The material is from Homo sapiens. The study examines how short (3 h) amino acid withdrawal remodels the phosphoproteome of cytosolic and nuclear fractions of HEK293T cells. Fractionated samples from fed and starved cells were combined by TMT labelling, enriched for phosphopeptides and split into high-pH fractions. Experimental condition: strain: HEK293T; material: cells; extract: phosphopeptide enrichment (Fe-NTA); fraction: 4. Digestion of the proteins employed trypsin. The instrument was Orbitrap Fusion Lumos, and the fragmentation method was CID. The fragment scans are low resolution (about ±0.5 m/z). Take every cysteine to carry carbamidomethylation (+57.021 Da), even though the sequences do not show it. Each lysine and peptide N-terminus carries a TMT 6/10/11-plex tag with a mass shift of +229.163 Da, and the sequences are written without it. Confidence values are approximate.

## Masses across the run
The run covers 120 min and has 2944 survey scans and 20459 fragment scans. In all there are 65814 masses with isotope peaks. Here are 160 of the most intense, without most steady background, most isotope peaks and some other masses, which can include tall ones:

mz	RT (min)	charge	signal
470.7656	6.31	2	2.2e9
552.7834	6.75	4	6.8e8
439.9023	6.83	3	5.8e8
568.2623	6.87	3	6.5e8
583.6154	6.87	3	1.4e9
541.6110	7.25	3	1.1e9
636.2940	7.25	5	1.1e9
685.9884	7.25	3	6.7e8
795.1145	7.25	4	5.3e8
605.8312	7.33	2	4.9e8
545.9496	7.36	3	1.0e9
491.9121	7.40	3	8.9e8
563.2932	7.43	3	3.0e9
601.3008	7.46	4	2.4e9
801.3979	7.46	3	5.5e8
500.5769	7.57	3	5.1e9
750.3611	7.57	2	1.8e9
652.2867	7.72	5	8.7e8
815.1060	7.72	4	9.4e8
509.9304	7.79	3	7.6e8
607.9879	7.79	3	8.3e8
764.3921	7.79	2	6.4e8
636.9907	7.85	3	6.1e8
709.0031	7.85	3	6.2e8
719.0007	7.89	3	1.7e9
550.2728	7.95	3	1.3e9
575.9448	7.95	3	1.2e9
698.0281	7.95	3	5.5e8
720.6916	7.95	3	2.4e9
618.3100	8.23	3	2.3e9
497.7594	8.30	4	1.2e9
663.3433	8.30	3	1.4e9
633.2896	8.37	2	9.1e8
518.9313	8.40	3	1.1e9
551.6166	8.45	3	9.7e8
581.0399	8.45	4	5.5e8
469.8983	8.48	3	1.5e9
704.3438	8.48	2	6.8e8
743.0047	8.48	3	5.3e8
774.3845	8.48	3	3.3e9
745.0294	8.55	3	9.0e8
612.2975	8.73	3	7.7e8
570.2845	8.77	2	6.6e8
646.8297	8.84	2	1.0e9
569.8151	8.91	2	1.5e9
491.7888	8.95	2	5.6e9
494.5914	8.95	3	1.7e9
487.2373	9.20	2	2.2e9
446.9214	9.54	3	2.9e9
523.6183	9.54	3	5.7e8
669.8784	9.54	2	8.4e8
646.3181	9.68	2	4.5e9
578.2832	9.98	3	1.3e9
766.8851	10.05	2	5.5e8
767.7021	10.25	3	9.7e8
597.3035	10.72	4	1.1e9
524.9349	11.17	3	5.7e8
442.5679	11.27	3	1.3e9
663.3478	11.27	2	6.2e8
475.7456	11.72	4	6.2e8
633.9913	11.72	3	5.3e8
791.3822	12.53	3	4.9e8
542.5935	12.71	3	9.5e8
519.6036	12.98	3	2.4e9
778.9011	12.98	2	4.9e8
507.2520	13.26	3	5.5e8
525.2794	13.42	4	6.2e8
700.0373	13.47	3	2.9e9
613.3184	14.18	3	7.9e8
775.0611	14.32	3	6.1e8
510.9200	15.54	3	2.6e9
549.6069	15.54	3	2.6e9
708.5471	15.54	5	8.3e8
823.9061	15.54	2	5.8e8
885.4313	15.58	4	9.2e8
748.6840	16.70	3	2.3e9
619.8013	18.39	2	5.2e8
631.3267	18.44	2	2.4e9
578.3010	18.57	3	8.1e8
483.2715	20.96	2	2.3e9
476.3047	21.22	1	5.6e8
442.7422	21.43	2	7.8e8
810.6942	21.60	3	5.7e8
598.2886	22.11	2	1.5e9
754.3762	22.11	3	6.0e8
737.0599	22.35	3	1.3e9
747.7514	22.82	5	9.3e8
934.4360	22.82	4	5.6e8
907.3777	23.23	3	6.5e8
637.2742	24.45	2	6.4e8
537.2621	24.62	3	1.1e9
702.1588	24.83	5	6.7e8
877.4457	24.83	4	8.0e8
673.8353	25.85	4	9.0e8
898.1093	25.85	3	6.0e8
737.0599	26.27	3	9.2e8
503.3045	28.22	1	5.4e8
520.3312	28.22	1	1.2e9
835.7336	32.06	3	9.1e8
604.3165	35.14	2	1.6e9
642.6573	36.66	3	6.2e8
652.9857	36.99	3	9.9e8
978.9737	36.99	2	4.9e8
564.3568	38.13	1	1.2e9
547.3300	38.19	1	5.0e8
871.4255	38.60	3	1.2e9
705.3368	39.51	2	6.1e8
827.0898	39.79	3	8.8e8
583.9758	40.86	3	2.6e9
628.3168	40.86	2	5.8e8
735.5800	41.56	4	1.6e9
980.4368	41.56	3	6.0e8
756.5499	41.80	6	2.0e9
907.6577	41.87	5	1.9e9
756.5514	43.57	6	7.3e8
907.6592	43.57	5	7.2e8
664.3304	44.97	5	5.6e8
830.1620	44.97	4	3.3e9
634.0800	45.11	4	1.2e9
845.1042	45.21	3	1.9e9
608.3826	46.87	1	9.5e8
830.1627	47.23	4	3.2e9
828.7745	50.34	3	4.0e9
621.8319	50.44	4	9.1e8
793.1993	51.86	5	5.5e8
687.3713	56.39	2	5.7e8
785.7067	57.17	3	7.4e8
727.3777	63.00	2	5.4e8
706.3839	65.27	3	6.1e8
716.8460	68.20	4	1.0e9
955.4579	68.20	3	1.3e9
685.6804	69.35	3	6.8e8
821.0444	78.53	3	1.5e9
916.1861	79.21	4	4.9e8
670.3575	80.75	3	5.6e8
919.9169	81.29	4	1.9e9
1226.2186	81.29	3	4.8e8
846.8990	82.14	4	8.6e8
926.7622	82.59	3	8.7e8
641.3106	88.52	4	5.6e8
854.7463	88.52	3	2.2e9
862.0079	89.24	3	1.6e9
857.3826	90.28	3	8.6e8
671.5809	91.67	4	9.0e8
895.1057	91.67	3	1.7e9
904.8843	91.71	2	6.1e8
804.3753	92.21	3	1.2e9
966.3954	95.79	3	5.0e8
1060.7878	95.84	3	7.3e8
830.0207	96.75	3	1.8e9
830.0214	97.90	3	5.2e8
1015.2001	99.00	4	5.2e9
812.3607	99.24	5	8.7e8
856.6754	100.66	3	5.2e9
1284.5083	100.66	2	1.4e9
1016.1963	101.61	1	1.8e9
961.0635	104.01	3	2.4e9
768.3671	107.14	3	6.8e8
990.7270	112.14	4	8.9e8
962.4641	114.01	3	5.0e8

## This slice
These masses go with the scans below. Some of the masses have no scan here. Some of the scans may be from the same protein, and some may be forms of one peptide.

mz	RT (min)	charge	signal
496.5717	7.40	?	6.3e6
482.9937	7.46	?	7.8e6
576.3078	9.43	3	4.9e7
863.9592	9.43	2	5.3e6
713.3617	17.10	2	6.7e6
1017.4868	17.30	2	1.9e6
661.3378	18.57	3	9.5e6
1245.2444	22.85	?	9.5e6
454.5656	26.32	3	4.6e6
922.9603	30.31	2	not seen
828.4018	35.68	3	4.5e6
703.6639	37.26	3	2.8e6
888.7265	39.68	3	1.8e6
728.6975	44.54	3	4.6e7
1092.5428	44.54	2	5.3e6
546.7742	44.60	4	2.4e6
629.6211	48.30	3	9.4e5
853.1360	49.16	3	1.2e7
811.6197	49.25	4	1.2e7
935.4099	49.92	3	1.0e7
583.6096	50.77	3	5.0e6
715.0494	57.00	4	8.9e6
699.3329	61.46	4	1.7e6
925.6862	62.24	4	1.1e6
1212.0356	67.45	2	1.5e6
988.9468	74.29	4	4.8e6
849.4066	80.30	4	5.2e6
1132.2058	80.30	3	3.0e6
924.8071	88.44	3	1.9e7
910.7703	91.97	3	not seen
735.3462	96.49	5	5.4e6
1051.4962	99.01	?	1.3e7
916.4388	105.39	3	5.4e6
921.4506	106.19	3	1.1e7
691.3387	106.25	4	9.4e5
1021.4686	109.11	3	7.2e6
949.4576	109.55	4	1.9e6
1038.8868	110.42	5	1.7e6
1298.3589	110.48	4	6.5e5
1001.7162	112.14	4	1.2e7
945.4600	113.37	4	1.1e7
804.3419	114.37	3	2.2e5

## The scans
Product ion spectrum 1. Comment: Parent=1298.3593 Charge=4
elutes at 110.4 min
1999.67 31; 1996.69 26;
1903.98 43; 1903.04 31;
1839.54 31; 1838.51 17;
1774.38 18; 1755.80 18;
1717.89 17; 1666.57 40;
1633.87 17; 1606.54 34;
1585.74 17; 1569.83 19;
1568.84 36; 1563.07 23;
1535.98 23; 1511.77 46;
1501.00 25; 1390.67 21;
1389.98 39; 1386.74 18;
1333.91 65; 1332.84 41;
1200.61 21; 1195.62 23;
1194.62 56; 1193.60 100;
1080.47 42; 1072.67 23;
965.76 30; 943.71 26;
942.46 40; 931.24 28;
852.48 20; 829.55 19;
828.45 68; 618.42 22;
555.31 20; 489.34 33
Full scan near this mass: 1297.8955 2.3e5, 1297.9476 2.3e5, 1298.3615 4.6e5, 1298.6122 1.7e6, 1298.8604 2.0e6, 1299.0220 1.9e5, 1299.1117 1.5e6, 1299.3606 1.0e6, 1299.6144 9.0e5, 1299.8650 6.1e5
First choice: VPEPEALDLPDDLNLDS[Phospho]EDKNGGEDTDNEEGEEENPLEIK (confidence 50%) / VPEPEALDLPDDLNLDSEDKNGGEDT[Phospho]DNEEGEEENPLEIK (confidence 40%)
Too few site-determining ions to place the modification firmly.
Source protein: Midasin (MDN1, Q9NU22)
Explained peaks (best match): y2 489.34, b3 555.31, y3 618.42, y5 828.45, y5 iso1 829.55, b6 852.48, y6 942.46, y24^3+ 1072.67, b8 1080.47, b9 1193.60, b9 iso1 1194.62, y8 1200.61, y10 1386.74, b13 1633.87, b29^2+ 1838.51, b30^2+ 1903.04, y31^2+ 1999.67

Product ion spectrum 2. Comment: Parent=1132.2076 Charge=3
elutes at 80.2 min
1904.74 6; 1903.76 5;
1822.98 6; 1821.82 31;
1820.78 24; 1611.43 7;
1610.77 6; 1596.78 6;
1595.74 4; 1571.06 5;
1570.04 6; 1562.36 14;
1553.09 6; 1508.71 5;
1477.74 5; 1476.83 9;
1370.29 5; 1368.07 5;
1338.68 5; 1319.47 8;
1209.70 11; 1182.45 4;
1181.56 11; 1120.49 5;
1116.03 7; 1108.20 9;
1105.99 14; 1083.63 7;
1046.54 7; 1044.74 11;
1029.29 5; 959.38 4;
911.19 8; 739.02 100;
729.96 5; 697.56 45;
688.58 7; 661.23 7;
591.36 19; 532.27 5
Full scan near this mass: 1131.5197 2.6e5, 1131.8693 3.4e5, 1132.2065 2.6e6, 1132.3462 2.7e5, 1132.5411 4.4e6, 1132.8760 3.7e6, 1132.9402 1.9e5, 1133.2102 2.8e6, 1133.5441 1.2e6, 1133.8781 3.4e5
First choice: SQSEYKPDT[Phospho]PQSGLEYSGIQELEDR (confidence 95%)
Source protein: Serine/threonine-protein kinase N2 (PKN2, Q16513)
Explained peaks: b6^2+ 591.36, b8^2+ 697.56, b9-98^2+ 739.02, y16^2+ 911.19, y8 959.38, b15-98^2+ 1044.74, y9 1046.54, b6 1181.56, b6 iso1 1182.45, b17-18^2+ or y10 1209.70, y11 1338.68, b9-98 1476.83, b9-98 iso1 1477.74, y13 1508.71, b23^2+ 1553.09, y14 1595.74, b24^2+ 1610.77, y16 1820.78, y16 iso1 1821.82, y17-98 1903.76, y17-98 iso1 1904.74

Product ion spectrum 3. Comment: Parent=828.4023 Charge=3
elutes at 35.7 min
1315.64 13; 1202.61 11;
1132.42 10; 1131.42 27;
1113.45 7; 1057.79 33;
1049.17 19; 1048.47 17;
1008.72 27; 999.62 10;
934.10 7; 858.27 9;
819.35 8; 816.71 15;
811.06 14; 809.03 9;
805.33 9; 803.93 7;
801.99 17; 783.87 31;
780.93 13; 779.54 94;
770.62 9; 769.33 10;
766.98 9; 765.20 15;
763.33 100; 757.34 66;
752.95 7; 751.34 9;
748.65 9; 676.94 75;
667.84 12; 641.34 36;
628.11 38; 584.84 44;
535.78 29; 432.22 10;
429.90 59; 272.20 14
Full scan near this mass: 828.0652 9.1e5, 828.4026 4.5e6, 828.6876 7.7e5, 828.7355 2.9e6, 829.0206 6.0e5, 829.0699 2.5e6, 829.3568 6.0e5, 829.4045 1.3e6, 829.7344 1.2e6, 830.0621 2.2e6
First choice: SDKS[Phospho]PDLAPTPAPQST[Phospho]PR (confidence 70%) / SDKS[Phospho]PDLAPTPAPQS[Phospho]TPR (confidence 10%)
Too few site-determining ions to place the modification firmly.
Source protein: Eukaryotic translation initiation factor 2A (EIF2A, Q9BY44)
Explained peaks (best match): y2 272.20, b4-98^2+ 429.90, b2 432.22, b6-98^2+ 535.78, b6^2+ 584.84, b8-98^2+ 628.11, b7^2+ 641.34, y6 765.20, b10-18^2+ 766.98, b12-98^2+ 811.06, y7-17 819.35, b4-98 858.27, b16-98^2+ 1057.79, y10-18 1113.45, y10 1131.42, y10 iso1 1132.42, y11 1202.61, y12 1315.64

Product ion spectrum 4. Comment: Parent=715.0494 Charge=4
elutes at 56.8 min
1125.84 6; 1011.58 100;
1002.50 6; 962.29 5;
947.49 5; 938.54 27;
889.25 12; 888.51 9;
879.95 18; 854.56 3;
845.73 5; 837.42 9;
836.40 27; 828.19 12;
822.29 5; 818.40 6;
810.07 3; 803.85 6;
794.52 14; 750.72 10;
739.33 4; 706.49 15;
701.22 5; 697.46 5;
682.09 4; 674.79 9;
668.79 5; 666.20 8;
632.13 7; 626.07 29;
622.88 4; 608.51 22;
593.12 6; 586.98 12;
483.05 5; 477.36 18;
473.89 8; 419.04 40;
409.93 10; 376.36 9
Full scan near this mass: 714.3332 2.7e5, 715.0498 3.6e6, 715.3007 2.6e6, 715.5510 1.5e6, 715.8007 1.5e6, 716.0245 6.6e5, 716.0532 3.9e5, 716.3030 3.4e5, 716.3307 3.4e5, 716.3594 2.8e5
First choice: YGGDS[Phospho]DHPS[Phospho]DGETSVQPMMTK (confidence 20%) / Y[Phospho]GGDS[Phospho]DHPSDGETSVQPMMTK (confidence 10%) / Y[Phospho]GGDSDHPS[Phospho]DGETSVQPMMTK (confidence 10%) / Y[Phospho]GGDSDHPSDGETS[Phospho]VQPMMTK (confidence 10%)
Too few site-determining ions to place the modification firmly.
Source protein: Microprocessor complex subunit DGCR8 (DGCR8, Q8WYQ5), if the peptide is right
Explained peaks (best match): y1 376.36, y5^2+ 419.04, y2 477.36, y6^2+ 483.05, y3 608.51, y10-18^2+ 682.09, b12^2+ 803.85, y5-18 818.40, y5 836.40, y5 iso1 837.42, b13^2+ 854.56, b15-18^2+ 938.54, b16-98^2+ 962.29, b16-18^2+ 1002.50, b16^2+ 1011.58

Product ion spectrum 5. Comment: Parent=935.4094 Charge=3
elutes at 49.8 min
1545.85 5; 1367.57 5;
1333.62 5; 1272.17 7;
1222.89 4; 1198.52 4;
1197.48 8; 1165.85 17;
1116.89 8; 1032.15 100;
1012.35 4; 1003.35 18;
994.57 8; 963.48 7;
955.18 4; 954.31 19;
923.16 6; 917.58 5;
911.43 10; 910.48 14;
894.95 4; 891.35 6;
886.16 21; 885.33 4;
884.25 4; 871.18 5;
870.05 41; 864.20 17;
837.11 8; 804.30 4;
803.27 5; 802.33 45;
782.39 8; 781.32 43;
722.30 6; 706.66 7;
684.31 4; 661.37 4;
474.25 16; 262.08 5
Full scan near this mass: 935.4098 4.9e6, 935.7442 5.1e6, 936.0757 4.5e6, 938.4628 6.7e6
First choice: SRS[Phospho]PT[Phospho]PPS[Phospho]SAGLGSNSAPPIPDSR (confidence 20%) / SRS[Phospho]PT[Phospho]PPSS[Phospho]AGLGSNSAPPIPDSR (confidence 15%) / SRS[Phospho]PTPPS[Phospho]S[Phospho]AGLGSNSAPPIPDSR (confidence 10%)
Too few site-determining ions to place the modification firmly.
Source protein: Calcium homeostasis endoplasmic reticulum protein (CHERP, Q8IWX8), if the peptide is right
Explained peaks (best match): y2 262.08, y4 474.25, y7 781.32, y7 iso1 782.39, b15-98^2+ 884.25, y18-18^2+ 886.16, y19-98^2+ 894.95, b17-98^2+ 963.48, b17-18^2+ 1003.35, b20-98^2+ 1116.89, b20^2+ or b21-98^2+ 1165.85, y12 1197.48, y12 iso1 1198.52, b22-98^2+ 1222.89, b22^2+ 1272.17, y14 1367.57

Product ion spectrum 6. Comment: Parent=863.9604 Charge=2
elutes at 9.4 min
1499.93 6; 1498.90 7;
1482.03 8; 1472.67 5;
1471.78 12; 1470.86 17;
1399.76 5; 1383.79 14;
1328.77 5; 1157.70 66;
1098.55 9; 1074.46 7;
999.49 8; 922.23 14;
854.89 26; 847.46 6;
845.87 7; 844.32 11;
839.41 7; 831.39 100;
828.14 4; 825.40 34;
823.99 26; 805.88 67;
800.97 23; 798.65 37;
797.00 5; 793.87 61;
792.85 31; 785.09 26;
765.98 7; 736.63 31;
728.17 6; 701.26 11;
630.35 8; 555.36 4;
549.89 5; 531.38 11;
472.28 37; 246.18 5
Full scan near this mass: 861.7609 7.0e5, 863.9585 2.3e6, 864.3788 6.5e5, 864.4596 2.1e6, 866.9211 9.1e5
First choice: ATEVSKT[Phospho]PEAR (confidence 95%)
Source protein: Melanoma-associated antigen D2 (MAGED2, Q9UNF1)
Explained peaks: y2 246.18, y4 472.28, b3 531.38, y5-98 555.36, b4 630.35, b10-98^2+ 728.17, precursor-18^2+ 854.89, y7-98 999.49, b6 1074.46, y8-98 1098.55, b7-98 1157.70, y10-98 1328.77, b9-98 1383.79, b9 1482.03

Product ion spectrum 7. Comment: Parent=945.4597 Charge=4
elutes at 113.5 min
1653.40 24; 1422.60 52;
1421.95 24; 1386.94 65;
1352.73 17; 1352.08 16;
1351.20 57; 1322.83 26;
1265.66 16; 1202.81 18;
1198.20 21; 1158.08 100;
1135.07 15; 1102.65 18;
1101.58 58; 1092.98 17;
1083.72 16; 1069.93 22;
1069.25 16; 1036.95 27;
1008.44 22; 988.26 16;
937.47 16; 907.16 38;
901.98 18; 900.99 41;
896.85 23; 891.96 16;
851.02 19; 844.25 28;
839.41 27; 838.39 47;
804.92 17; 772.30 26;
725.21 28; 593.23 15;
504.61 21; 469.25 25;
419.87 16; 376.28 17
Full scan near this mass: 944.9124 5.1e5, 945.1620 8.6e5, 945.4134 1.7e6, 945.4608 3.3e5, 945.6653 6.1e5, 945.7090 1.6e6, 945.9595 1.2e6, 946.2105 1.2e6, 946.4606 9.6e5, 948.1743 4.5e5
First choice: S[Phospho]LTNLVAAGDDVLEDQEILMHHPPQVDELDR (confidence 55%) / SLT[Phospho]NLVAAGDDVLEDQEILMHHPPQVDELDR (confidence 15%)
Too few site-determining ions to place the modification firmly.
Source protein: BTB/POZ domain-containing protein KCTD20 (KCTD20, Q7Z5Y7), if the peptide is right
Explained peaks (best match): b5^2+ 419.87, b6^2+ 469.25, b3-18 593.23, b4 725.21, y19^3+ 772.30, b5 838.39, y23^3+ 900.99, b6 937.47, b7 1008.44, y17^2+ 1036.95, y20-18^2+ 1198.20, y25^2+ 1421.95

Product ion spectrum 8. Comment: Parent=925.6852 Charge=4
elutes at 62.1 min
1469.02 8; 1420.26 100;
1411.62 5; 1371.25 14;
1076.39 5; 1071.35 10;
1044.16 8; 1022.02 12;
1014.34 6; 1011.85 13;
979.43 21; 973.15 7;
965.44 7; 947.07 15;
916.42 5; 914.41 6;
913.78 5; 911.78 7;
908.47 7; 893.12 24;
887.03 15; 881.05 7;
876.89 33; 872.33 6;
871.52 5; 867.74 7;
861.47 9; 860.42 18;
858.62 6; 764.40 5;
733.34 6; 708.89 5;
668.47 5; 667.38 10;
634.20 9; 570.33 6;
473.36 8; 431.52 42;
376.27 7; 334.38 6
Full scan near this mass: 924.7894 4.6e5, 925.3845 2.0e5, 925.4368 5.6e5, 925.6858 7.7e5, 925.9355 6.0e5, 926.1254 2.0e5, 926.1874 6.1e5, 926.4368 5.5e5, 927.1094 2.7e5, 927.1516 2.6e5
First choice: RADDFPVRDDPSDVT[Phospho]DEDEGPAEPPPPPK selected as M+1 (confidence 60%) / RADDFPVRDDPS[Phospho]DVTDEDEGPAEPPPPPK selected as M+1 (confidence 30%)
Too few site-determining ions to place the modification firmly.
Source protein: Rab-like protein 6 (RABL6, Q3YEC7)
Explained peaks (best match): y4^2+ 334.38, y1 376.27, y6^2+ 431.52, y2 473.36, y3 570.33, y4 667.38, y4 iso1 668.47, b10^2+ 708.89, y5 764.40, b13^2+ 858.62, b23^3+ 947.07, b24^3+ 979.43, b25^3+ 1011.85, b17-98^2+ 1071.35

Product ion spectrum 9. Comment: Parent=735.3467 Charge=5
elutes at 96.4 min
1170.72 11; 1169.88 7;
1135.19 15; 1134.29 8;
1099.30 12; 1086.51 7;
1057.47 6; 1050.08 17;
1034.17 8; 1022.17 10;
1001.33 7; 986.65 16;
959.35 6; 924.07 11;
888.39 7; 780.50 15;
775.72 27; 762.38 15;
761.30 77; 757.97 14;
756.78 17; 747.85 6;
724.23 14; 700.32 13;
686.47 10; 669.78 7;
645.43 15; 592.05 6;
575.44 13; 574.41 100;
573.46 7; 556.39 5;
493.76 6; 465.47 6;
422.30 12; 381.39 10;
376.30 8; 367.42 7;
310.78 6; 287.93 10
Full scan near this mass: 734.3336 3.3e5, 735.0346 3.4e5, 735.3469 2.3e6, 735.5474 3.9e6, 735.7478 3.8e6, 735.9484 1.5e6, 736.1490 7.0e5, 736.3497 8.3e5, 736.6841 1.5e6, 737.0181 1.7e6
First choice: GS[Phospho]PPLPAGPVPSQDITLS[Phospho]S[Phospho]EEEAEVAAPTK (confidence 20%) / GS[Phospho]PPLPAGPVPSQDIT[Phospho]LS[Phospho]SEEEAEVAAPTK (confidence 10%) / GS[Phospho]PPLPAGPVPSQDIT[Phospho]LSS[Phospho]EEEAEVAAPTK (confidence 10%) / GS[Phospho]PPLPAGPVPS[Phospho]QDITLS[Phospho]SEEEAEVAAPTK (confidence 5%)
Too few site-determining ions to place the modification firmly.
Source protein: Rab-like protein 6 (RABL6, Q3YEC7), if the peptide is right
Explained peaks (best match): y3^2+ 287.93, y1 376.30, b5^2+ 381.39, y3-18 556.39, y3 574.41, y3 iso1 575.44, y4 645.43, b13^2+ 747.85, b5 761.30, b5 iso1 762.38, b8-98 888.39, b8 986.65

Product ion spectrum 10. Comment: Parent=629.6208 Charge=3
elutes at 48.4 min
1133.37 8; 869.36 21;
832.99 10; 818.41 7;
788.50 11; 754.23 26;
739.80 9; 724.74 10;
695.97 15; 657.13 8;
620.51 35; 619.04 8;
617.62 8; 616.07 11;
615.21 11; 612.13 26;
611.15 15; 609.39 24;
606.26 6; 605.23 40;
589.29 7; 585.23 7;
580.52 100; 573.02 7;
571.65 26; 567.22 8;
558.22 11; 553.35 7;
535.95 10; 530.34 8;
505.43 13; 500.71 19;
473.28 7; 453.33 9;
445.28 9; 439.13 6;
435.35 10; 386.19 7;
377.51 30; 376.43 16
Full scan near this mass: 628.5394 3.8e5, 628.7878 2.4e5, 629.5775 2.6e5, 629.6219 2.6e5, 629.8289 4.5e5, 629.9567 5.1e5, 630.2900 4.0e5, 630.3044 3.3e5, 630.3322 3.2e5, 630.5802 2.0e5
First choice: QM[Oxidation]PSESLDPAFS[Phospho]PR (confidence 90%)
Source protein: BRISC complex subunit Abraxas 2 (ABRAXAS2, Q15018)
Explained peaks: y6^2+ 377.51, y7-98^2+ 386.19, y7^2+ 435.35, y3 439.13, b6^2+ 453.33, b7-18^2+ 500.71, b2 505.43, b8^2+ 567.22, b3-17 585.23, b9^2+ 616.07, y5 657.13, b11^2+ 724.74, y6 754.23, b5 818.41, y7 869.36, b8 1133.37

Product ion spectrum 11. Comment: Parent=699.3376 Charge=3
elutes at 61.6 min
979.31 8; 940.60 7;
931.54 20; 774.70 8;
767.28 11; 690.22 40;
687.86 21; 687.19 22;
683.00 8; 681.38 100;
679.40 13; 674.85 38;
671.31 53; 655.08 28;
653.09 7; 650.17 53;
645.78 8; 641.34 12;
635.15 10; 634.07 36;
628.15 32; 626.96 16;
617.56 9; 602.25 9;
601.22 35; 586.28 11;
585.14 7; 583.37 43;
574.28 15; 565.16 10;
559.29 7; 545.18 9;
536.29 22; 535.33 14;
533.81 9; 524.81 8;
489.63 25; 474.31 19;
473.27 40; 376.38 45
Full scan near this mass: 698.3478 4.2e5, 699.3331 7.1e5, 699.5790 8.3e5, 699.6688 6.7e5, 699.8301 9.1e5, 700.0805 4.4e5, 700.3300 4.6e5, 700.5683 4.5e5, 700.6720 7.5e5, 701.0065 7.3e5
First choice: no confident match

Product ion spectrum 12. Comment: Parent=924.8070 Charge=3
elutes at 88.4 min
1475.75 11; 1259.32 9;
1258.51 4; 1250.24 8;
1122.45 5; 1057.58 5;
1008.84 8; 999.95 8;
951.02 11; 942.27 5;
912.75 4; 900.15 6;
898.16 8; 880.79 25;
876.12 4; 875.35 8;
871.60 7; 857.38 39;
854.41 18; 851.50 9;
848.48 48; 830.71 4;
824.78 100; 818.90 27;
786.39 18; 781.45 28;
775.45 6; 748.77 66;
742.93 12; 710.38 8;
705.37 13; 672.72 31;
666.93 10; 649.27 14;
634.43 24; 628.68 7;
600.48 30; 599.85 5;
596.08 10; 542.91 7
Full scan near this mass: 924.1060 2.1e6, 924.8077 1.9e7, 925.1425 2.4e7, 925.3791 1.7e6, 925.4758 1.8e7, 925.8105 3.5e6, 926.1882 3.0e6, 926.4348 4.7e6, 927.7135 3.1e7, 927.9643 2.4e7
First choice: VET[Phospho]VKSDNKDDDIDIDAI (confidence 60%) / VETVKS[Phospho]DNKDDDIDIDAI (confidence 30%)
Too few site-determining ions to place the modification firmly.
Source protein: Eukaryotic translation initiation factor 5 (EIF5, P55010)
Explained peaks (best match): b6-98^2+ 542.91, b7-98^2+ 600.48, b7^2+ 649.27, b12^3+ 705.37, a4 or b13-98^3+ 710.38, b14-98^3+ 748.77, b14^3+ 781.45, b16-98^3+ 824.78, b17-98^3+ 848.48, b16^3+ 857.38, y8-18 871.60, b11-98^2+ 951.02, b11^2+ 999.95, b12-98^2+ 1008.84, b12^2+ 1057.58, b14-98^2+ 1122.45, y11 1475.75

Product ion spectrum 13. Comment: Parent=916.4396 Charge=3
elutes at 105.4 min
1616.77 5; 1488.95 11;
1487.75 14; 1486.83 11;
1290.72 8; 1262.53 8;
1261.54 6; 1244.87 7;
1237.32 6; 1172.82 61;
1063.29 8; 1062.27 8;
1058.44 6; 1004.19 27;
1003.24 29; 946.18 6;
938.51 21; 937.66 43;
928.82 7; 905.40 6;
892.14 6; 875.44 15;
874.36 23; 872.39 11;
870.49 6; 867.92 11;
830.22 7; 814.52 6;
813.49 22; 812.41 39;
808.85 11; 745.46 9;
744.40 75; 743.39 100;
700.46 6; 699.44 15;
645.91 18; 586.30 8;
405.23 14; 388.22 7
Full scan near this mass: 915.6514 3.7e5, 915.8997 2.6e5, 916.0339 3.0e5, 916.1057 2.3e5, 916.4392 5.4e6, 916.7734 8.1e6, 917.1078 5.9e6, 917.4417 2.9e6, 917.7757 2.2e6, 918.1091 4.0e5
First choice: ENLLIGSTS[Phospho]YVEEEMPQIETR (confidence 40%) / ENLLIGS[Phospho]TSYVEEEMPQIETR (confidence 30%) / ENLLIGST[Phospho]SYVEEEMPQIETR (confidence 15%) / ENLLIGSTSY[Phospho]VEEEMPQIETR (confidence 5%)
Too few site-determining ions to place the modification firmly.
Source protein: Protein ECT2 (ECT2, Q9H8V3)
Explained peaks (best match): y3-17 388.22, y3 405.23, b3 586.30, b4 699.44, b4 iso1 700.46, y6 743.39, b12^2+ 808.85, b5 812.41, b5 iso1 813.49, y7 874.36, y7 iso1 875.44, b14^2+ 937.66, b15^2+ or y8 1003.24, y10 1261.54, b11 1486.83

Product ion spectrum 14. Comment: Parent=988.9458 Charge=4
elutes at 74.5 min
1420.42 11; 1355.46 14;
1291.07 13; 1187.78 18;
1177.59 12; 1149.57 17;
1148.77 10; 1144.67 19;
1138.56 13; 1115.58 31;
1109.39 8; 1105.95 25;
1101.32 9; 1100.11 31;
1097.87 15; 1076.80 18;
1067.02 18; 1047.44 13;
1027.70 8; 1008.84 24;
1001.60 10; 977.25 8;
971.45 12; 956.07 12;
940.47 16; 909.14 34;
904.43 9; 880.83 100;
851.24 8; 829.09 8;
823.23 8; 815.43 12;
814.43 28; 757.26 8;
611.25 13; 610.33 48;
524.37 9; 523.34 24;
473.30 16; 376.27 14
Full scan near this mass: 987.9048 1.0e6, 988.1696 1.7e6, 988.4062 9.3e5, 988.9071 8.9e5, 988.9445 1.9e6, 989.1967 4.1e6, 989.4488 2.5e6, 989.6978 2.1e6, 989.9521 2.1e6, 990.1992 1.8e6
First choice: QEEEQDLDGEKGPS[Phospho]SEGPEEEDGEGFSFK (confidence 60%) / QEEEQDLDGEKGPSS[Phospho]EGPEEEDGEGFSFK (confidence 40%)
Too few site-determining ions to place the modification firmly.
Source protein: Matrix-remodeling-associated protein 7 (MXRA7, P84157)
Explained peaks (best match): y1 376.27, y2 523.34, y2 iso1 524.37, y3 610.33, y3 iso1 611.25, y4 757.26, y5 814.43, y5 iso1 815.43, y13^2+ 829.09, y19^3+ 851.24, b11^2+ or y21-98^3+ 880.83, b12^2+ 909.14, b6-17 or y16-98^2+ 971.45, y24^3+ 1027.70, y18^2+ 1097.87, b16-98^2+ 1100.11, y8 1115.58, b19^2+ 1291.07, b20^2+ 1355.46

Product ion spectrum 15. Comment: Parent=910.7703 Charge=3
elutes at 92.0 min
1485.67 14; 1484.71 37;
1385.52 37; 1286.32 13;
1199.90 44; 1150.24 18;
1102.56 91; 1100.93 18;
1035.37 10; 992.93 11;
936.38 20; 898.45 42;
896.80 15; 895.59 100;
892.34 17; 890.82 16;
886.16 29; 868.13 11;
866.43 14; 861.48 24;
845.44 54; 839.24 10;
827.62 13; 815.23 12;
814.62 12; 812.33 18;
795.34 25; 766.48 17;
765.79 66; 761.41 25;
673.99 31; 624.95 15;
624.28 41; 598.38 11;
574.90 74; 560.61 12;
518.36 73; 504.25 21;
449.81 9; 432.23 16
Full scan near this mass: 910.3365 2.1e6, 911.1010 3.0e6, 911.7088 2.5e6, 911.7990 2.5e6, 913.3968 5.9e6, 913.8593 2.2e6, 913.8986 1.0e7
First choice: LQELNAHIVVS[Phospho]DPEDITDCPR (confidence 99%)
Source protein: Serine/threonine-protein kinase N2 (PKN2, Q16513)
Explained peaks: y3 432.23, b7^2+ 518.36, b8^2+ 574.90, b9^2+ 624.28, b10^2+ 673.99, y6 761.41, b12-98^2+ 765.79, b13-98^2+ 814.62, b12^2+ 815.23, b5 827.62, y15-98^2+ 868.13, b6 898.45, b15-98^2+ 936.38, b16-98^2+ 992.93, b7 1035.37, y9 1102.56, b18^2+ 1150.24

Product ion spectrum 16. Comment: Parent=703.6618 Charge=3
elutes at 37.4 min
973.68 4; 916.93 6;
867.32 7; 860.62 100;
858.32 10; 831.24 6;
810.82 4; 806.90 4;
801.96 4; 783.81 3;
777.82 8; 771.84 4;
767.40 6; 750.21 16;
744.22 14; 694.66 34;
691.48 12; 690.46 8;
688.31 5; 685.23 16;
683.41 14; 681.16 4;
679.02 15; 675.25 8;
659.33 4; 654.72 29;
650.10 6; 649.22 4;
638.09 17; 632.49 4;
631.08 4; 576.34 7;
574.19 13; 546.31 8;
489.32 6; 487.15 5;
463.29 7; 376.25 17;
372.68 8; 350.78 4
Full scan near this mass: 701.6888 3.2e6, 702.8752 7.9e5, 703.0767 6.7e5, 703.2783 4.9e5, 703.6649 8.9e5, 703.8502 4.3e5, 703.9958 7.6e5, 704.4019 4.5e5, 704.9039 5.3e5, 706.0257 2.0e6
First choice: STSMDSGSSES[Phospho]PASLK (confidence 20%) / STSMDS[Phospho]GSSESPASLK (confidence 20%) / STSMDSGSS[Phospho]ESPASLK (confidence 15%) / STSMDSGS[Phospho]SESPASLK (confidence 15%)
Too few site-determining ions to place the modification firmly.
Source protein: Intersectin-1 (ITSN1, Q15811), if the peptide is right
Explained peaks (best match): y5^2+ 372.68, y1 376.25, b3-18 487.15, y2 489.32, y3 576.34, y11-98^2+ 631.08, b11^2+ 683.41, y12-98^2+ 688.31, y5 744.22, b13^2+ 767.40, b14^2+ 810.82, b15-18^2+ 858.32

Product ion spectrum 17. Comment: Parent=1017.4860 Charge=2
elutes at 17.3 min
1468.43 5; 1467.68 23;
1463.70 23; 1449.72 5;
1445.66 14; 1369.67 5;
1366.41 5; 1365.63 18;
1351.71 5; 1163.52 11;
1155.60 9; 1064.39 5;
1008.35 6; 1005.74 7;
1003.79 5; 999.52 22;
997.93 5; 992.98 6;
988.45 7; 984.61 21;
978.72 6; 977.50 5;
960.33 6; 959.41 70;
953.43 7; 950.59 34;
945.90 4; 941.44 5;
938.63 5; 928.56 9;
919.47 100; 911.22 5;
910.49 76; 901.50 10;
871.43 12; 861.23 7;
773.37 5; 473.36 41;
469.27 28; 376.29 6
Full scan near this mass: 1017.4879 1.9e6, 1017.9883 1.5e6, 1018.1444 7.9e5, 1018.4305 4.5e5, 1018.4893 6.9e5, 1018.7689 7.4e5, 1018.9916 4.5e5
First choice: VAS[Phospho]PSQGQVGSSS[Phospho]PK (confidence 75%) / VAS[Phospho]PSQGQVGSS[Phospho]SPK (confidence 10%) / VAS[Phospho]PSQGQVGS[Phospho]SSPK (confidence 5%)
Too few site-determining ions to place the modification firmly.
Source protein: Plakophilin-4 (PKP4, Q99569)
Explained peaks (best match): y1 376.29, b3-98 469.27, y2 473.36, y6-98 773.37, y6 871.43, b7-17 919.47, y7-17 953.43, b8 1064.39, y9 1155.60, b9 1163.52, y12-98 1369.67, y12-18 1449.72, b13-98 1463.70, y12 1467.68

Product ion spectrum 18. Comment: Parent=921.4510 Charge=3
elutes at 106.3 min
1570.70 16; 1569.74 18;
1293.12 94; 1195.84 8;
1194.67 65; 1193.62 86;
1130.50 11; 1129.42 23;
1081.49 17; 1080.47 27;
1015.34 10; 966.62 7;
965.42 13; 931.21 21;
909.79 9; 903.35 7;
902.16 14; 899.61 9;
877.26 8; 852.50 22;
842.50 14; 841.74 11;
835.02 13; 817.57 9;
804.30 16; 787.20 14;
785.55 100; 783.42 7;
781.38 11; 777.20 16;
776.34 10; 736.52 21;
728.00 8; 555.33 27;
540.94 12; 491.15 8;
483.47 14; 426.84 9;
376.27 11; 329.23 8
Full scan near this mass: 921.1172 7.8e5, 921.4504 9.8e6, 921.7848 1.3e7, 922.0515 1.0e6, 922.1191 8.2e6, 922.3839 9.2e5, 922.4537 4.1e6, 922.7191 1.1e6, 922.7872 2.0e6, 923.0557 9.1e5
First choice: VPEPEALDLPDDLNLDS[Phospho]EDK (confidence 99%)
Source protein: Midasin (MDN1, Q9NU22)
Explained peaks: b1 329.23, y1 376.27, b6^2+ 426.84, b7^2+ 483.47, y2 491.15, b8^2+ 540.94, b3 555.33, y10-18^2+ 728.00, y11-98^2+ or y10^2+ 736.52, y11-18^2+ 776.34, b5 781.38, y11^2+ 785.55, y4 787.20, y5-98 804.30, b13^2+ 817.57, y12^2+ 841.74, b6 852.50, y13^2+ 899.61, y5 902.16, y5 iso1 903.35, b15^2+ 931.21, b7 965.42, b7 iso1 966.62, y6 1015.34, b8 1080.47, b8 iso1 1081.49, y7 1129.42, y7 iso1 1130.50, b9 1193.62, b9 iso1 1194.67, y11 1569.74, y11 iso1 1570.70

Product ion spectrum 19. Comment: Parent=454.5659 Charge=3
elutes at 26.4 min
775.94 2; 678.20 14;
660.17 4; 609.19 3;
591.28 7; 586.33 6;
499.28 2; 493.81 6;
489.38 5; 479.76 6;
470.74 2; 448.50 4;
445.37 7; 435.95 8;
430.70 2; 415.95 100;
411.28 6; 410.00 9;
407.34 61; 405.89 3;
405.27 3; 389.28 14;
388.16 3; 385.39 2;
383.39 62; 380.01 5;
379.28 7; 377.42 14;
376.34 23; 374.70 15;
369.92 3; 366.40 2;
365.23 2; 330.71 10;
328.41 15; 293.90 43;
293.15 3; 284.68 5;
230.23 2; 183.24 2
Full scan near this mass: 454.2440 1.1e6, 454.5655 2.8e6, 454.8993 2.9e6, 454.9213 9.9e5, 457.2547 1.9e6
First choice: T[Phospho]PTS[Phospho]PIK (confidence 60%) / T[Phospho]PTS[Phospho]PLK (confidence 35%)
These differ only by I and L, which have the same mass.
Source protein: SWI/SNF-related matrix-associated actin-dependent regulator of chromatin subfamily A member 5 (SMARCA5, O60264) (or a close relative)
Explained peaks (best match): y3^2+ 293.90, y4-98^2+ 328.41, y1 376.34, a1 383.39, b1 411.28, y2 489.38, b6^2+ 493.81, y3 586.33, b3-18 591.28, b3 609.19, b4-98 678.20

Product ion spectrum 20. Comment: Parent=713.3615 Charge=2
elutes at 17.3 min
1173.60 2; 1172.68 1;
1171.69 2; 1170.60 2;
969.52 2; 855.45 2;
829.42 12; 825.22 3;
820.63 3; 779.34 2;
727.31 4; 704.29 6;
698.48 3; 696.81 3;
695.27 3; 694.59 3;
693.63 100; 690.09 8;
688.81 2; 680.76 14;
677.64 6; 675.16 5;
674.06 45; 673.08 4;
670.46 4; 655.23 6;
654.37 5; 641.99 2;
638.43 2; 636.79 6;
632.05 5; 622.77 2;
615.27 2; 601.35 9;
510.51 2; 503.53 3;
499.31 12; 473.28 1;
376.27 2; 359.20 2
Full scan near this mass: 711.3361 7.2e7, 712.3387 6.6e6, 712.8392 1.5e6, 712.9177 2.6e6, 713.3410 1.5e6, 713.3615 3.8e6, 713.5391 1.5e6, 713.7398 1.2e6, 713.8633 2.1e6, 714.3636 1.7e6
First choice: EAS[Phospho]PMPGAK (confidence 90%)
Source protein: GON-4-like protein (GON4L, Q3T8J9)
Explained peaks: y1 376.27, b3-98 499.31, y4 601.35, precursor-18^2+ 704.29, b5-98 727.31, b5 825.22, y6 829.42, y8-98 969.52

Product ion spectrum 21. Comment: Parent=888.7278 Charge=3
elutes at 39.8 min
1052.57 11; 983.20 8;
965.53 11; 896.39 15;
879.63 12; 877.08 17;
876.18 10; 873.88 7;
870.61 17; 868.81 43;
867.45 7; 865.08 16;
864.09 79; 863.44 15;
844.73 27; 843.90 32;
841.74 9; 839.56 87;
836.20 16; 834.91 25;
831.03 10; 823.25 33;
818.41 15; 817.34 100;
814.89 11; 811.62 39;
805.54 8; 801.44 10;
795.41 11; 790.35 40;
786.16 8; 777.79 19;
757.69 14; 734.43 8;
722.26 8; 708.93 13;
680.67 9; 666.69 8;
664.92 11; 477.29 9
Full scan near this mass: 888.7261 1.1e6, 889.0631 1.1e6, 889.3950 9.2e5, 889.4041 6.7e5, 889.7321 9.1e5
First choice: HNSNITSS[Phospho]PLS[Phospho]GDENNMTK (confidence 85%)
Source protein: Rho GTPase-activating protein 11A (ARHGAP11A, Q6P4F7)
Explained peaks: y2 477.29, b10^2+ 680.67, y4 722.26, y11^2+ 757.69, b5 795.41, b13-98^2+ 801.44, y5 or y13-98^2+ 836.20, b6 896.39, y6 965.53, b8-98 1052.57

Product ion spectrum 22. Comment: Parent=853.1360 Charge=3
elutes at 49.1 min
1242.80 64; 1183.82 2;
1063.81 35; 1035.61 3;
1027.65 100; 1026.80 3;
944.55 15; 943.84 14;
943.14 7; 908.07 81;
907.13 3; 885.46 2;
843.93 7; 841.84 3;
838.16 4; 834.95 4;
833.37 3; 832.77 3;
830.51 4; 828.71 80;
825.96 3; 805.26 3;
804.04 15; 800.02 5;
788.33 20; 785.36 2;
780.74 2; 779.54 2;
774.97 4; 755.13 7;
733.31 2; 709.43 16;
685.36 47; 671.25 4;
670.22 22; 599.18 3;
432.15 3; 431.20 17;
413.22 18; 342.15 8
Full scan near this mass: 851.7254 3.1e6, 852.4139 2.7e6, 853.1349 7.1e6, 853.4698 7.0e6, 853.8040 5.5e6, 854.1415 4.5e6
First choice: unassigned

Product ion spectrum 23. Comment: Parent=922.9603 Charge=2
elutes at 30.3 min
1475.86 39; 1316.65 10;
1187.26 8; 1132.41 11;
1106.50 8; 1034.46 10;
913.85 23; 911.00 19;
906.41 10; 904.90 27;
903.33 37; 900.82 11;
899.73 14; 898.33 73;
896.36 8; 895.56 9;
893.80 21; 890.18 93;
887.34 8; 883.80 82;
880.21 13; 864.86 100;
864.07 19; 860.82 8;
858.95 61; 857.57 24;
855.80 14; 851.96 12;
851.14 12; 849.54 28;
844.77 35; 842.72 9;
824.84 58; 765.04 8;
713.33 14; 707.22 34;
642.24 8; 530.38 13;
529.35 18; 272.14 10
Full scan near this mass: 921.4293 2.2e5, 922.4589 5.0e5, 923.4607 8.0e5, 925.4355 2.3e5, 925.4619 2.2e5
First choice: SPDLAPT[Phospho]PAPQSTPR selected as M+1 (confidence 25%) / SPDLAPTPAPQST[Phospho]PR selected as M+1 (confidence 20%) / SPDLAPTPAPQS[Phospho]TPR selected as M+1 (confidence 10%)
Too few site-determining ions to place the modification firmly.
Source protein: Eukaryotic translation initiation factor 2A (EIF2A, Q9BY44), if the peptide is right
Explained peaks (best match): y2 272.14, b3 529.35, b4 642.24, b5 713.33, y9 1034.46

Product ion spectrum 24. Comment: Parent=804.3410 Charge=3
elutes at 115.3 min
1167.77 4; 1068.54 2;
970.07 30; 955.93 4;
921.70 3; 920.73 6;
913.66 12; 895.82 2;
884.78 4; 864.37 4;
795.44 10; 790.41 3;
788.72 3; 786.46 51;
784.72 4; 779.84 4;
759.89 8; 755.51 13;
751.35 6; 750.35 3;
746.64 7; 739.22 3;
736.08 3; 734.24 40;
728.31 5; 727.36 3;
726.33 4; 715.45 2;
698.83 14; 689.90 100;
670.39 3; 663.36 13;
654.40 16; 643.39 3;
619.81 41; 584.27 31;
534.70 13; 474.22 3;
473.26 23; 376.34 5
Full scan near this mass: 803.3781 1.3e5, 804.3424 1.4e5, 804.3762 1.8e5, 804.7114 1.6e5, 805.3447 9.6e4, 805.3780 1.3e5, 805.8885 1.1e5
First choice: not identified

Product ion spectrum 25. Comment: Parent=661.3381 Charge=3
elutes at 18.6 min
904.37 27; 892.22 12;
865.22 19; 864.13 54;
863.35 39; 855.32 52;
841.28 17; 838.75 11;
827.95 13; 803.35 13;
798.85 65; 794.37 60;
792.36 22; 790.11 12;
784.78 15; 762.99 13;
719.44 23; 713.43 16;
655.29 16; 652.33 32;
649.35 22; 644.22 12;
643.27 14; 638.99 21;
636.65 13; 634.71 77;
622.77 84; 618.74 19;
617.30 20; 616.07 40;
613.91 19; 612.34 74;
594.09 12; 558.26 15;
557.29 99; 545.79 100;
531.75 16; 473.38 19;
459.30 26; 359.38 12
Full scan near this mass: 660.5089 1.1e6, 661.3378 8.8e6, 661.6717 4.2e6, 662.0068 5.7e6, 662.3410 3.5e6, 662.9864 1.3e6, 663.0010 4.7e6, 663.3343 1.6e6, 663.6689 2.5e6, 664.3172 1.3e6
First choice: AASPYSQRPAS[Phospho]PTAIR (confidence 98%)
Source protein: Plakophilin-4 (PKP4, Q99569)
Explained peaks: y3 359.38, b3 459.30, b8^2+ 545.79, y5 557.29, y5 iso1 558.26, b5 719.44, b14-98^2+ 798.85, y15^2+ 841.28, b15^2+ 904.37

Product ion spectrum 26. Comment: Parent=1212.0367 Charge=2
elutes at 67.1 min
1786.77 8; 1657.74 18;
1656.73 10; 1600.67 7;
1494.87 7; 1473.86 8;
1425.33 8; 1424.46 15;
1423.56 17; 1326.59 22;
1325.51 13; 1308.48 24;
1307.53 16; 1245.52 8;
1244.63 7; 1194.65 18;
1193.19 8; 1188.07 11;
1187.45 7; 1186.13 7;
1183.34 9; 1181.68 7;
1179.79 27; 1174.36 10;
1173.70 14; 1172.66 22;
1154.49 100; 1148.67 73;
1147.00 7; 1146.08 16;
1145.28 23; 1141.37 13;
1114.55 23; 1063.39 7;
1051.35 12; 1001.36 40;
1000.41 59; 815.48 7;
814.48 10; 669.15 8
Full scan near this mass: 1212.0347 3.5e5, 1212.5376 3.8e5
First choice: GPS[Phospho]SEGPEEEDGEGFSFK (confidence 45%) / GPSS[Phospho]EGPEEEDGEGFSFK (confidence 45%)
Too few site-determining ions to place the modification firmly.
Source protein: Matrix-remodeling-associated protein 7 (MXRA7, P84157)
Explained peaks (best match): y5 814.48, y7 1000.41, y7 iso1 1001.36, y9 1244.63, b10 1308.48, b11-98 1325.51, b11 1423.56, b11 iso1 1424.46, y13 1656.73

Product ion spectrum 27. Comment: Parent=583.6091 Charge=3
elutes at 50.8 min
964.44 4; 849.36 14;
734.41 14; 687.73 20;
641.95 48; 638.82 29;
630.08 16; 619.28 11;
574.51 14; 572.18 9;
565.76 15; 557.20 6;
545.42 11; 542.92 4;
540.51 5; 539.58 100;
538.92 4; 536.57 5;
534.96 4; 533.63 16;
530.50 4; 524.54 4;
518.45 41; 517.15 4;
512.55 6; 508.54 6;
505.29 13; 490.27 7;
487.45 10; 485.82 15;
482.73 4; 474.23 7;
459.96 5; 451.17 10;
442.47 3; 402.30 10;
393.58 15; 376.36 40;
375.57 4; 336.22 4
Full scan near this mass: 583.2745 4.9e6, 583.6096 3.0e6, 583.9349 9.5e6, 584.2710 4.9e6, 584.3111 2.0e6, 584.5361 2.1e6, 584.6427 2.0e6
First choice: FQPMDDS[Phospho]LIAFR (confidence 75%)
Source protein: GON-4-like protein (GON4L, Q3T8J9), if the peptide is right
Explained peaks: y6^2+ 393.58, y7-98^2+ 402.30, y7^2+ 451.17, y8-98^2+ 459.96, b2 505.29, y5 619.28, b9-98^2+ 630.08

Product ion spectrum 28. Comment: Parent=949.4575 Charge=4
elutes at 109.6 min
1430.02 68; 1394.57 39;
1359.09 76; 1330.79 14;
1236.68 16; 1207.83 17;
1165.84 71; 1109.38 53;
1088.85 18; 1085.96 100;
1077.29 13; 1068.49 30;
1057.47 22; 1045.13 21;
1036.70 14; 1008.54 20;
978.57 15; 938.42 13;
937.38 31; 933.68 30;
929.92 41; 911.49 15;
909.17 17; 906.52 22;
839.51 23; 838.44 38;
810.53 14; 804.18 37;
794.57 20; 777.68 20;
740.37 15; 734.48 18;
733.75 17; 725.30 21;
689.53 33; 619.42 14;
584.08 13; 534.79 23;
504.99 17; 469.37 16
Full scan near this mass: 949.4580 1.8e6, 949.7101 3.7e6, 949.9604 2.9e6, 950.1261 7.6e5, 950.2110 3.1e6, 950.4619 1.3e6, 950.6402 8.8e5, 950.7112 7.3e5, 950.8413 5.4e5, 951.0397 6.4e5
First choice: S[Phospho]LTNLVAAGDDVLEDQEILM[Oxidation]HHPPQVDELDR (confidence 55%) / SLT[Phospho]NLVAAGDDVLEDQEILM[Oxidation]HHPPQVDELDR (confidence 30%)
Too few site-determining ions to place the modification firmly.
Source protein: BTB/POZ domain-containing protein KCTD20 (KCTD20, Q7Z5Y7)
Explained peaks (best match): b6^2+ 469.37, y9^2+ 534.79, b4 725.30, b5-98 740.37, y19^3+ 777.68, b5 838.44, y24^3+ 929.92, b6 937.38, b6 iso1 938.42, b7 1008.54, y9 1068.49, y18^2+ 1109.38, y19^2+ 1165.84, b30^3+ 1207.83, y23^2+ 1359.09, y24^2+ 1394.57, y25^2+ 1430.02

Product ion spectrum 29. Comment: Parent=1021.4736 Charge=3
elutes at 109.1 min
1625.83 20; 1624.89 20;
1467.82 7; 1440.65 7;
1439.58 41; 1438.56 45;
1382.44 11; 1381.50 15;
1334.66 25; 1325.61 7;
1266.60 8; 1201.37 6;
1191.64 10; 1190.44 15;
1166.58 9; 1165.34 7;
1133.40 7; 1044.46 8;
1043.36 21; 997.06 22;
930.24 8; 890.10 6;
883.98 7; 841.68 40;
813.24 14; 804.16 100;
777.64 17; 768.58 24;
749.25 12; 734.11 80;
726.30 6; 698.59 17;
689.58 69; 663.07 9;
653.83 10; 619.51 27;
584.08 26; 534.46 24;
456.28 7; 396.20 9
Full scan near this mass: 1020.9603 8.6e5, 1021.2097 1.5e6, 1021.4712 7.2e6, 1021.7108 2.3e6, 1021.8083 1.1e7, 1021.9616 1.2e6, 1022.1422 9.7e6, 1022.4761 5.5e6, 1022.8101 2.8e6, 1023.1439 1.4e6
First choice: GGPEGVAAQAVASAASAGPADAEMEEIFDD (confidence 60%)
Source protein: SWI/SNF-related matrix-associated actin-dependent regulator of chromatin subfamily A member 5 (SMARCA5, O60264), if the peptide is right
Explained peaks: y3 396.20, b10^2+ 534.46, b11^2+ 584.08, b12^2+ 619.51, b13^2+ 663.07, b14^2+ 698.59, b6 726.30, b15^2+ 734.11, y6-18 749.25, b16-18^2+ 768.58, b16^2+ 777.64, b17-18^2+ 804.16, b17^2+ 813.24, b18^2+ 841.68, b19^2+ 890.10, b11 1166.58, y11-18 1266.60, y12 1381.50, y12 iso1 1382.44, y13 1438.56, y13 iso1 1439.58, b17 1624.89, b17 iso1 1625.83

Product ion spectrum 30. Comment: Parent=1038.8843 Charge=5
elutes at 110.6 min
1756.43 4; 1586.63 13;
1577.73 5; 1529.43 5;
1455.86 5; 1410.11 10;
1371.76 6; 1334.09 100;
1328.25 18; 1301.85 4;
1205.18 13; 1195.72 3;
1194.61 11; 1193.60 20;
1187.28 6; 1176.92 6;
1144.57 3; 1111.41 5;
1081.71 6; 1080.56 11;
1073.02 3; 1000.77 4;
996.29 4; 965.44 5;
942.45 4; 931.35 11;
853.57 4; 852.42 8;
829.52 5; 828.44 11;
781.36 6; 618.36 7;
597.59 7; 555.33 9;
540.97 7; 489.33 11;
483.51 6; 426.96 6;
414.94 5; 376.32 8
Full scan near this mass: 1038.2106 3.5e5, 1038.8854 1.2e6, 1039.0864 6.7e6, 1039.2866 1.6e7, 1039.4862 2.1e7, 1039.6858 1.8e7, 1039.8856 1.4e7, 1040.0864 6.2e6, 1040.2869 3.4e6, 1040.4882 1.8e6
Compared with scan 18, this peptide measures about 2428.05 Da heavier. Recurring here: scan 18's b3, b5, b6, b7, b8, b9, b15^2+ and y1.
First choice: VPEPEALDLPDDLNLDS[Phospho]EDKNGGEDTDNEEGEEENPLEIK (confidence 60%) / VPEPEALDLPDDLNLDSEDKNGGEDT[Phospho]DNEEGEEENPLEIK (confidence 30%)
Too few site-determining ions to place the modification firmly.
Source protein: Midasin (MDN1, Q9NU22)
Explained peaks (best match): y1 376.32, y5^2+ 414.94, y2 489.33, b3 555.33, y3 618.36, b5 781.36, y5 828.44, y5 iso1 829.52, b6 852.42, b6 iso1 853.57, b15^2+ 931.35, y6 942.45, b7 965.44, b8 1080.56, b8 iso1 1081.71, b9 1193.60, b9 iso1 1194.61

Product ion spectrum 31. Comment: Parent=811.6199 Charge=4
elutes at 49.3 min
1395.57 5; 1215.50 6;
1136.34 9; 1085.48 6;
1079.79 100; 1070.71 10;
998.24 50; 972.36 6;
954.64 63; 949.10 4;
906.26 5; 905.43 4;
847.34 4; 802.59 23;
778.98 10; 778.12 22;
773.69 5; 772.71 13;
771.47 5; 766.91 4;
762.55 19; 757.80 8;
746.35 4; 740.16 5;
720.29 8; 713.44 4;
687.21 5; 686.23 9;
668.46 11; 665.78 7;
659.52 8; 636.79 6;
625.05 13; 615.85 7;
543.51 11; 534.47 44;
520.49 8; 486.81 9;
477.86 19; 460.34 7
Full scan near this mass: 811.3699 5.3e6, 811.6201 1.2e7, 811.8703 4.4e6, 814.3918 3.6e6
First choice: TEPEQGTLYSPEQTSLHESEGSLGNS[Phospho]R selected as M+1 (confidence 20%) / TEPEQGTLYS[Phospho]PEQTSLHESEGSLGNSR selected as M+1 (confidence 20%) / TEPEQGTLYSPEQTSLHESEGS[Phospho]LGNSR selected as M+1 (confidence 15%) / TEPEQGTLYSPEQTS[Phospho]LHESEGSLGNSR selected as M+1 (confidence 15%)
Too few site-determining ions to place the modification firmly.
Source protein: Plakophilin-4 (PKP4, Q99569), if the peptide is right
Explained peaks (best match): b2 460.34, b7^2+ 486.81, b8^2+ 543.51, b9^2+ 625.05, y17^3+ 636.79, y18^3+ 665.78, b4-18 or b10^2+ 668.46, b4 686.23, b4 iso1 687.21, y6 713.44, y19^3+ 720.29, y20^3+ 757.80, y17-98^2+ 905.43, y16^2+ 906.26, y18-98^2+ 949.10, y17^2+ 954.64, b7 972.36, y18^2+ 998.24, y19-18^2+ 1070.71, y19^2+ 1079.79, b8 1085.48, y20^2+ 1136.34, y22^2+ 1215.50

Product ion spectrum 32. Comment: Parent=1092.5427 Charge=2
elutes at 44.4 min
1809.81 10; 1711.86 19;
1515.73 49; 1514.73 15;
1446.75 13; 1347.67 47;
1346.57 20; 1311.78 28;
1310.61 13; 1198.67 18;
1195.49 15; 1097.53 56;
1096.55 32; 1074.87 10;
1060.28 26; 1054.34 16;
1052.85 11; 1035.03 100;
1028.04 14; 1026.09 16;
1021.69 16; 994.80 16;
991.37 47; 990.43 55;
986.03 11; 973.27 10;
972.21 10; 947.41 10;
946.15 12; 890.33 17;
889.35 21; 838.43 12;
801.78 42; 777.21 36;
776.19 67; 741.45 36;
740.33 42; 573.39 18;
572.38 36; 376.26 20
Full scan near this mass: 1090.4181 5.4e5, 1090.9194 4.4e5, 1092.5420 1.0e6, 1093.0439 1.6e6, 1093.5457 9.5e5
First choice: EQSSDLTPSGDVS[Phospho]PVK (confidence 90%)
Source protein: Microprocessor complex subunit DGCR8 (DGCR8, Q8WYQ5)
Explained peaks: y1 376.26, y3 572.38, y3 iso1 573.39, y5-98 740.33, b5 776.19, b5 iso1 777.21, y5 838.43, b6 889.35, b7 990.43, y9-98 1096.55, y8 1097.53, y11-98 1310.61, b11 1346.57, b13-98 1514.73

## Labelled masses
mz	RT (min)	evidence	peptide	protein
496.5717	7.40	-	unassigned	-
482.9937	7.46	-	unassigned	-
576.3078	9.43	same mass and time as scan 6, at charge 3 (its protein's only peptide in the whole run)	ATEVSKT[Phospho]PEAR	MAGED2 (rests on one peptide)
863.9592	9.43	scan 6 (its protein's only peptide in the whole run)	ATEVSKT[Phospho]PEAR	MAGED2 (rests on one peptide)
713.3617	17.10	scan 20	EAS[Phospho]PMPGAK	GON4L
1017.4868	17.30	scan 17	VAS[Phospho]PSQGQVGSSS[Phospho]PK (site uncertain)	PKP4
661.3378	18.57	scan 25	AASPYSQRPAS[Phospho]PTAIR	PKP4
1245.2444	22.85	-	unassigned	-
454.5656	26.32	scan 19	T[Phospho]PTS[Phospho]PIK (I or L uncertain)	SMARCA5 (or a close relative)
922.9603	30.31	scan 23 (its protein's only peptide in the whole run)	SPDLAPT[Phospho]PAPQSTPR selected as M+1 (only a guess)	EIF2A, if the peptide is right (rests on one peptide)
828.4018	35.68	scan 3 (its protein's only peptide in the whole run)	SDKS[Phospho]PDLAPTPAPQST[Phospho]PR (site uncertain)	EIF2A (rests on one peptide)
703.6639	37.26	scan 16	STSMDSGSSES[Phospho]PASLK (only a guess)	ITSN1, if the peptide is right
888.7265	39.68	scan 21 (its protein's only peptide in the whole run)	HNSNITSS[Phospho]PLS[Phospho]GDENNMTK	ARHGAP11A (rests on one peptide)
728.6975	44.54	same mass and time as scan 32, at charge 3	EQSSDLTPSGDVS[Phospho]PVK	DGCR8
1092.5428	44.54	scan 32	EQSSDLTPSGDVS[Phospho]PVK	DGCR8
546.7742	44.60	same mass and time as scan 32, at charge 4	EQSSDLTPSGDVS[Phospho]PVK	DGCR8
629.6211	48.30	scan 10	QM[Oxidation]PSESLDPAFS[Phospho]PR	ABRAXAS2
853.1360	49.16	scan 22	unassigned	-
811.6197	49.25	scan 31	TEPEQGTLYSPEQTSLHESEGSLGNS[Phospho]R selected as M+1 (only a guess)	PKP4, if the peptide is right
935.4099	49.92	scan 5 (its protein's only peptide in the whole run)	SRS[Phospho]PT[Phospho]PPS[Phospho]SAGLGSNSAPPIPDSR (only a guess)	CHERP, if the peptide is right (rests on one peptide)
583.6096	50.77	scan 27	FQPMDDS[Phospho]LIAFR (uncertain)	GON4L, if the peptide is right
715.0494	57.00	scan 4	YGGDS[Phospho]DHPS[Phospho]DGETSVQPMMTK (only a guess)	DGCR8, if the peptide is right
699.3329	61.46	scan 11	unassigned	-
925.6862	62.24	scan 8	RADDFPVRDDPSDVT[Phospho]DEDEGPAEPPPPPK selected as M+1 (site uncertain)	RABL6
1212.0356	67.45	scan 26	GPS[Phospho]SEGPEEEDGEGFSFK (site uncertain)	MXRA7
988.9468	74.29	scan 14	QEEEQDLDGEKGPS[Phospho]SEGPEEEDGEGFSFK (site uncertain)	MXRA7
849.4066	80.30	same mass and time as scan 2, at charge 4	SQSEYKPDT[Phospho]PQSGLEYSGIQELEDR	PKN2
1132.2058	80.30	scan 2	SQSEYKPDT[Phospho]PQSGLEYSGIQELEDR	PKN2
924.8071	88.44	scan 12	VET[Phospho]VKSDNKDDDIDIDAI (site uncertain)	EIF5
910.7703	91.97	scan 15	LQELNAHIVVS[Phospho]DPEDITDCPR	PKN2
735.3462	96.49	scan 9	GS[Phospho]PPLPAGPVPSQDITLS[Phospho]S[Phospho]EEEAEVAAPTK (only a guess)	RABL6, if the peptide is right
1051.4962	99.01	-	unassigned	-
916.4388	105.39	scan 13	ENLLIGSTS[Phospho]YVEEEMPQIETR (site uncertain)	ECT2
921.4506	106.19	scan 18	VPEPEALDLPDDLNLDS[Phospho]EDK	MDN1
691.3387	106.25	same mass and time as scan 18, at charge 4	VPEPEALDLPDDLNLDS[Phospho]EDK	MDN1
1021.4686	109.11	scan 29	GGPEGVAAQAVASAASAGPADAEMEEIFDD (uncertain)	SMARCA5, if the peptide is right
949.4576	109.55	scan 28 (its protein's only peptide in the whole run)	S[Phospho]LTNLVAAGDDVLEDQEILM[Oxidation]HHPPQVDELDR (site uncertain)	KCTD20 (rests on one peptide)
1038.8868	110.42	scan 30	VPEPEALDLPDDLNLDS[Phospho]EDKNGGEDTDNEEGEEENPLEIK (site uncertain)	MDN1
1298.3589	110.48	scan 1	VPEPEALDLPDDLNLDS[Phospho]EDKNGGEDTDNEEGEEENPLEIK (site uncertain)	MDN1
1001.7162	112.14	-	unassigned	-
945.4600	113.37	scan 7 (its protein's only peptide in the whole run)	S[Phospho]LTNLVAAGDDVLEDQEILMHHPPQVDELDR (uncertain)	KCTD20, if the peptide is right (rests on one peptide)
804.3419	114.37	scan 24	unassigned	-

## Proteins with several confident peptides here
- Scans 1, 18 and 30: 2 peptides of Midasin (MDN1, Q9NU22). These scans cover residues 4873-4912 of its 5596 residues.
- Scans 2 and 15: 2 peptides of Serine/threonine-protein kinase N2 (PKN2, Q16513). These scans cover residues 100-120 and 620-644 of its 984 residues.
- Scans 14 and 26: 2 peptides of Matrix-remodeling-associated protein 7 (MXRA7, P84157). These scans cover residues 114-142 of its 204 residues.
- Scans 17 and 25: 2 peptides of Plakophilin-4 (PKP4, Q99569). These scans cover residues 271-286 and 325-339 of its 1192 residues. Scan 31 may belong here too.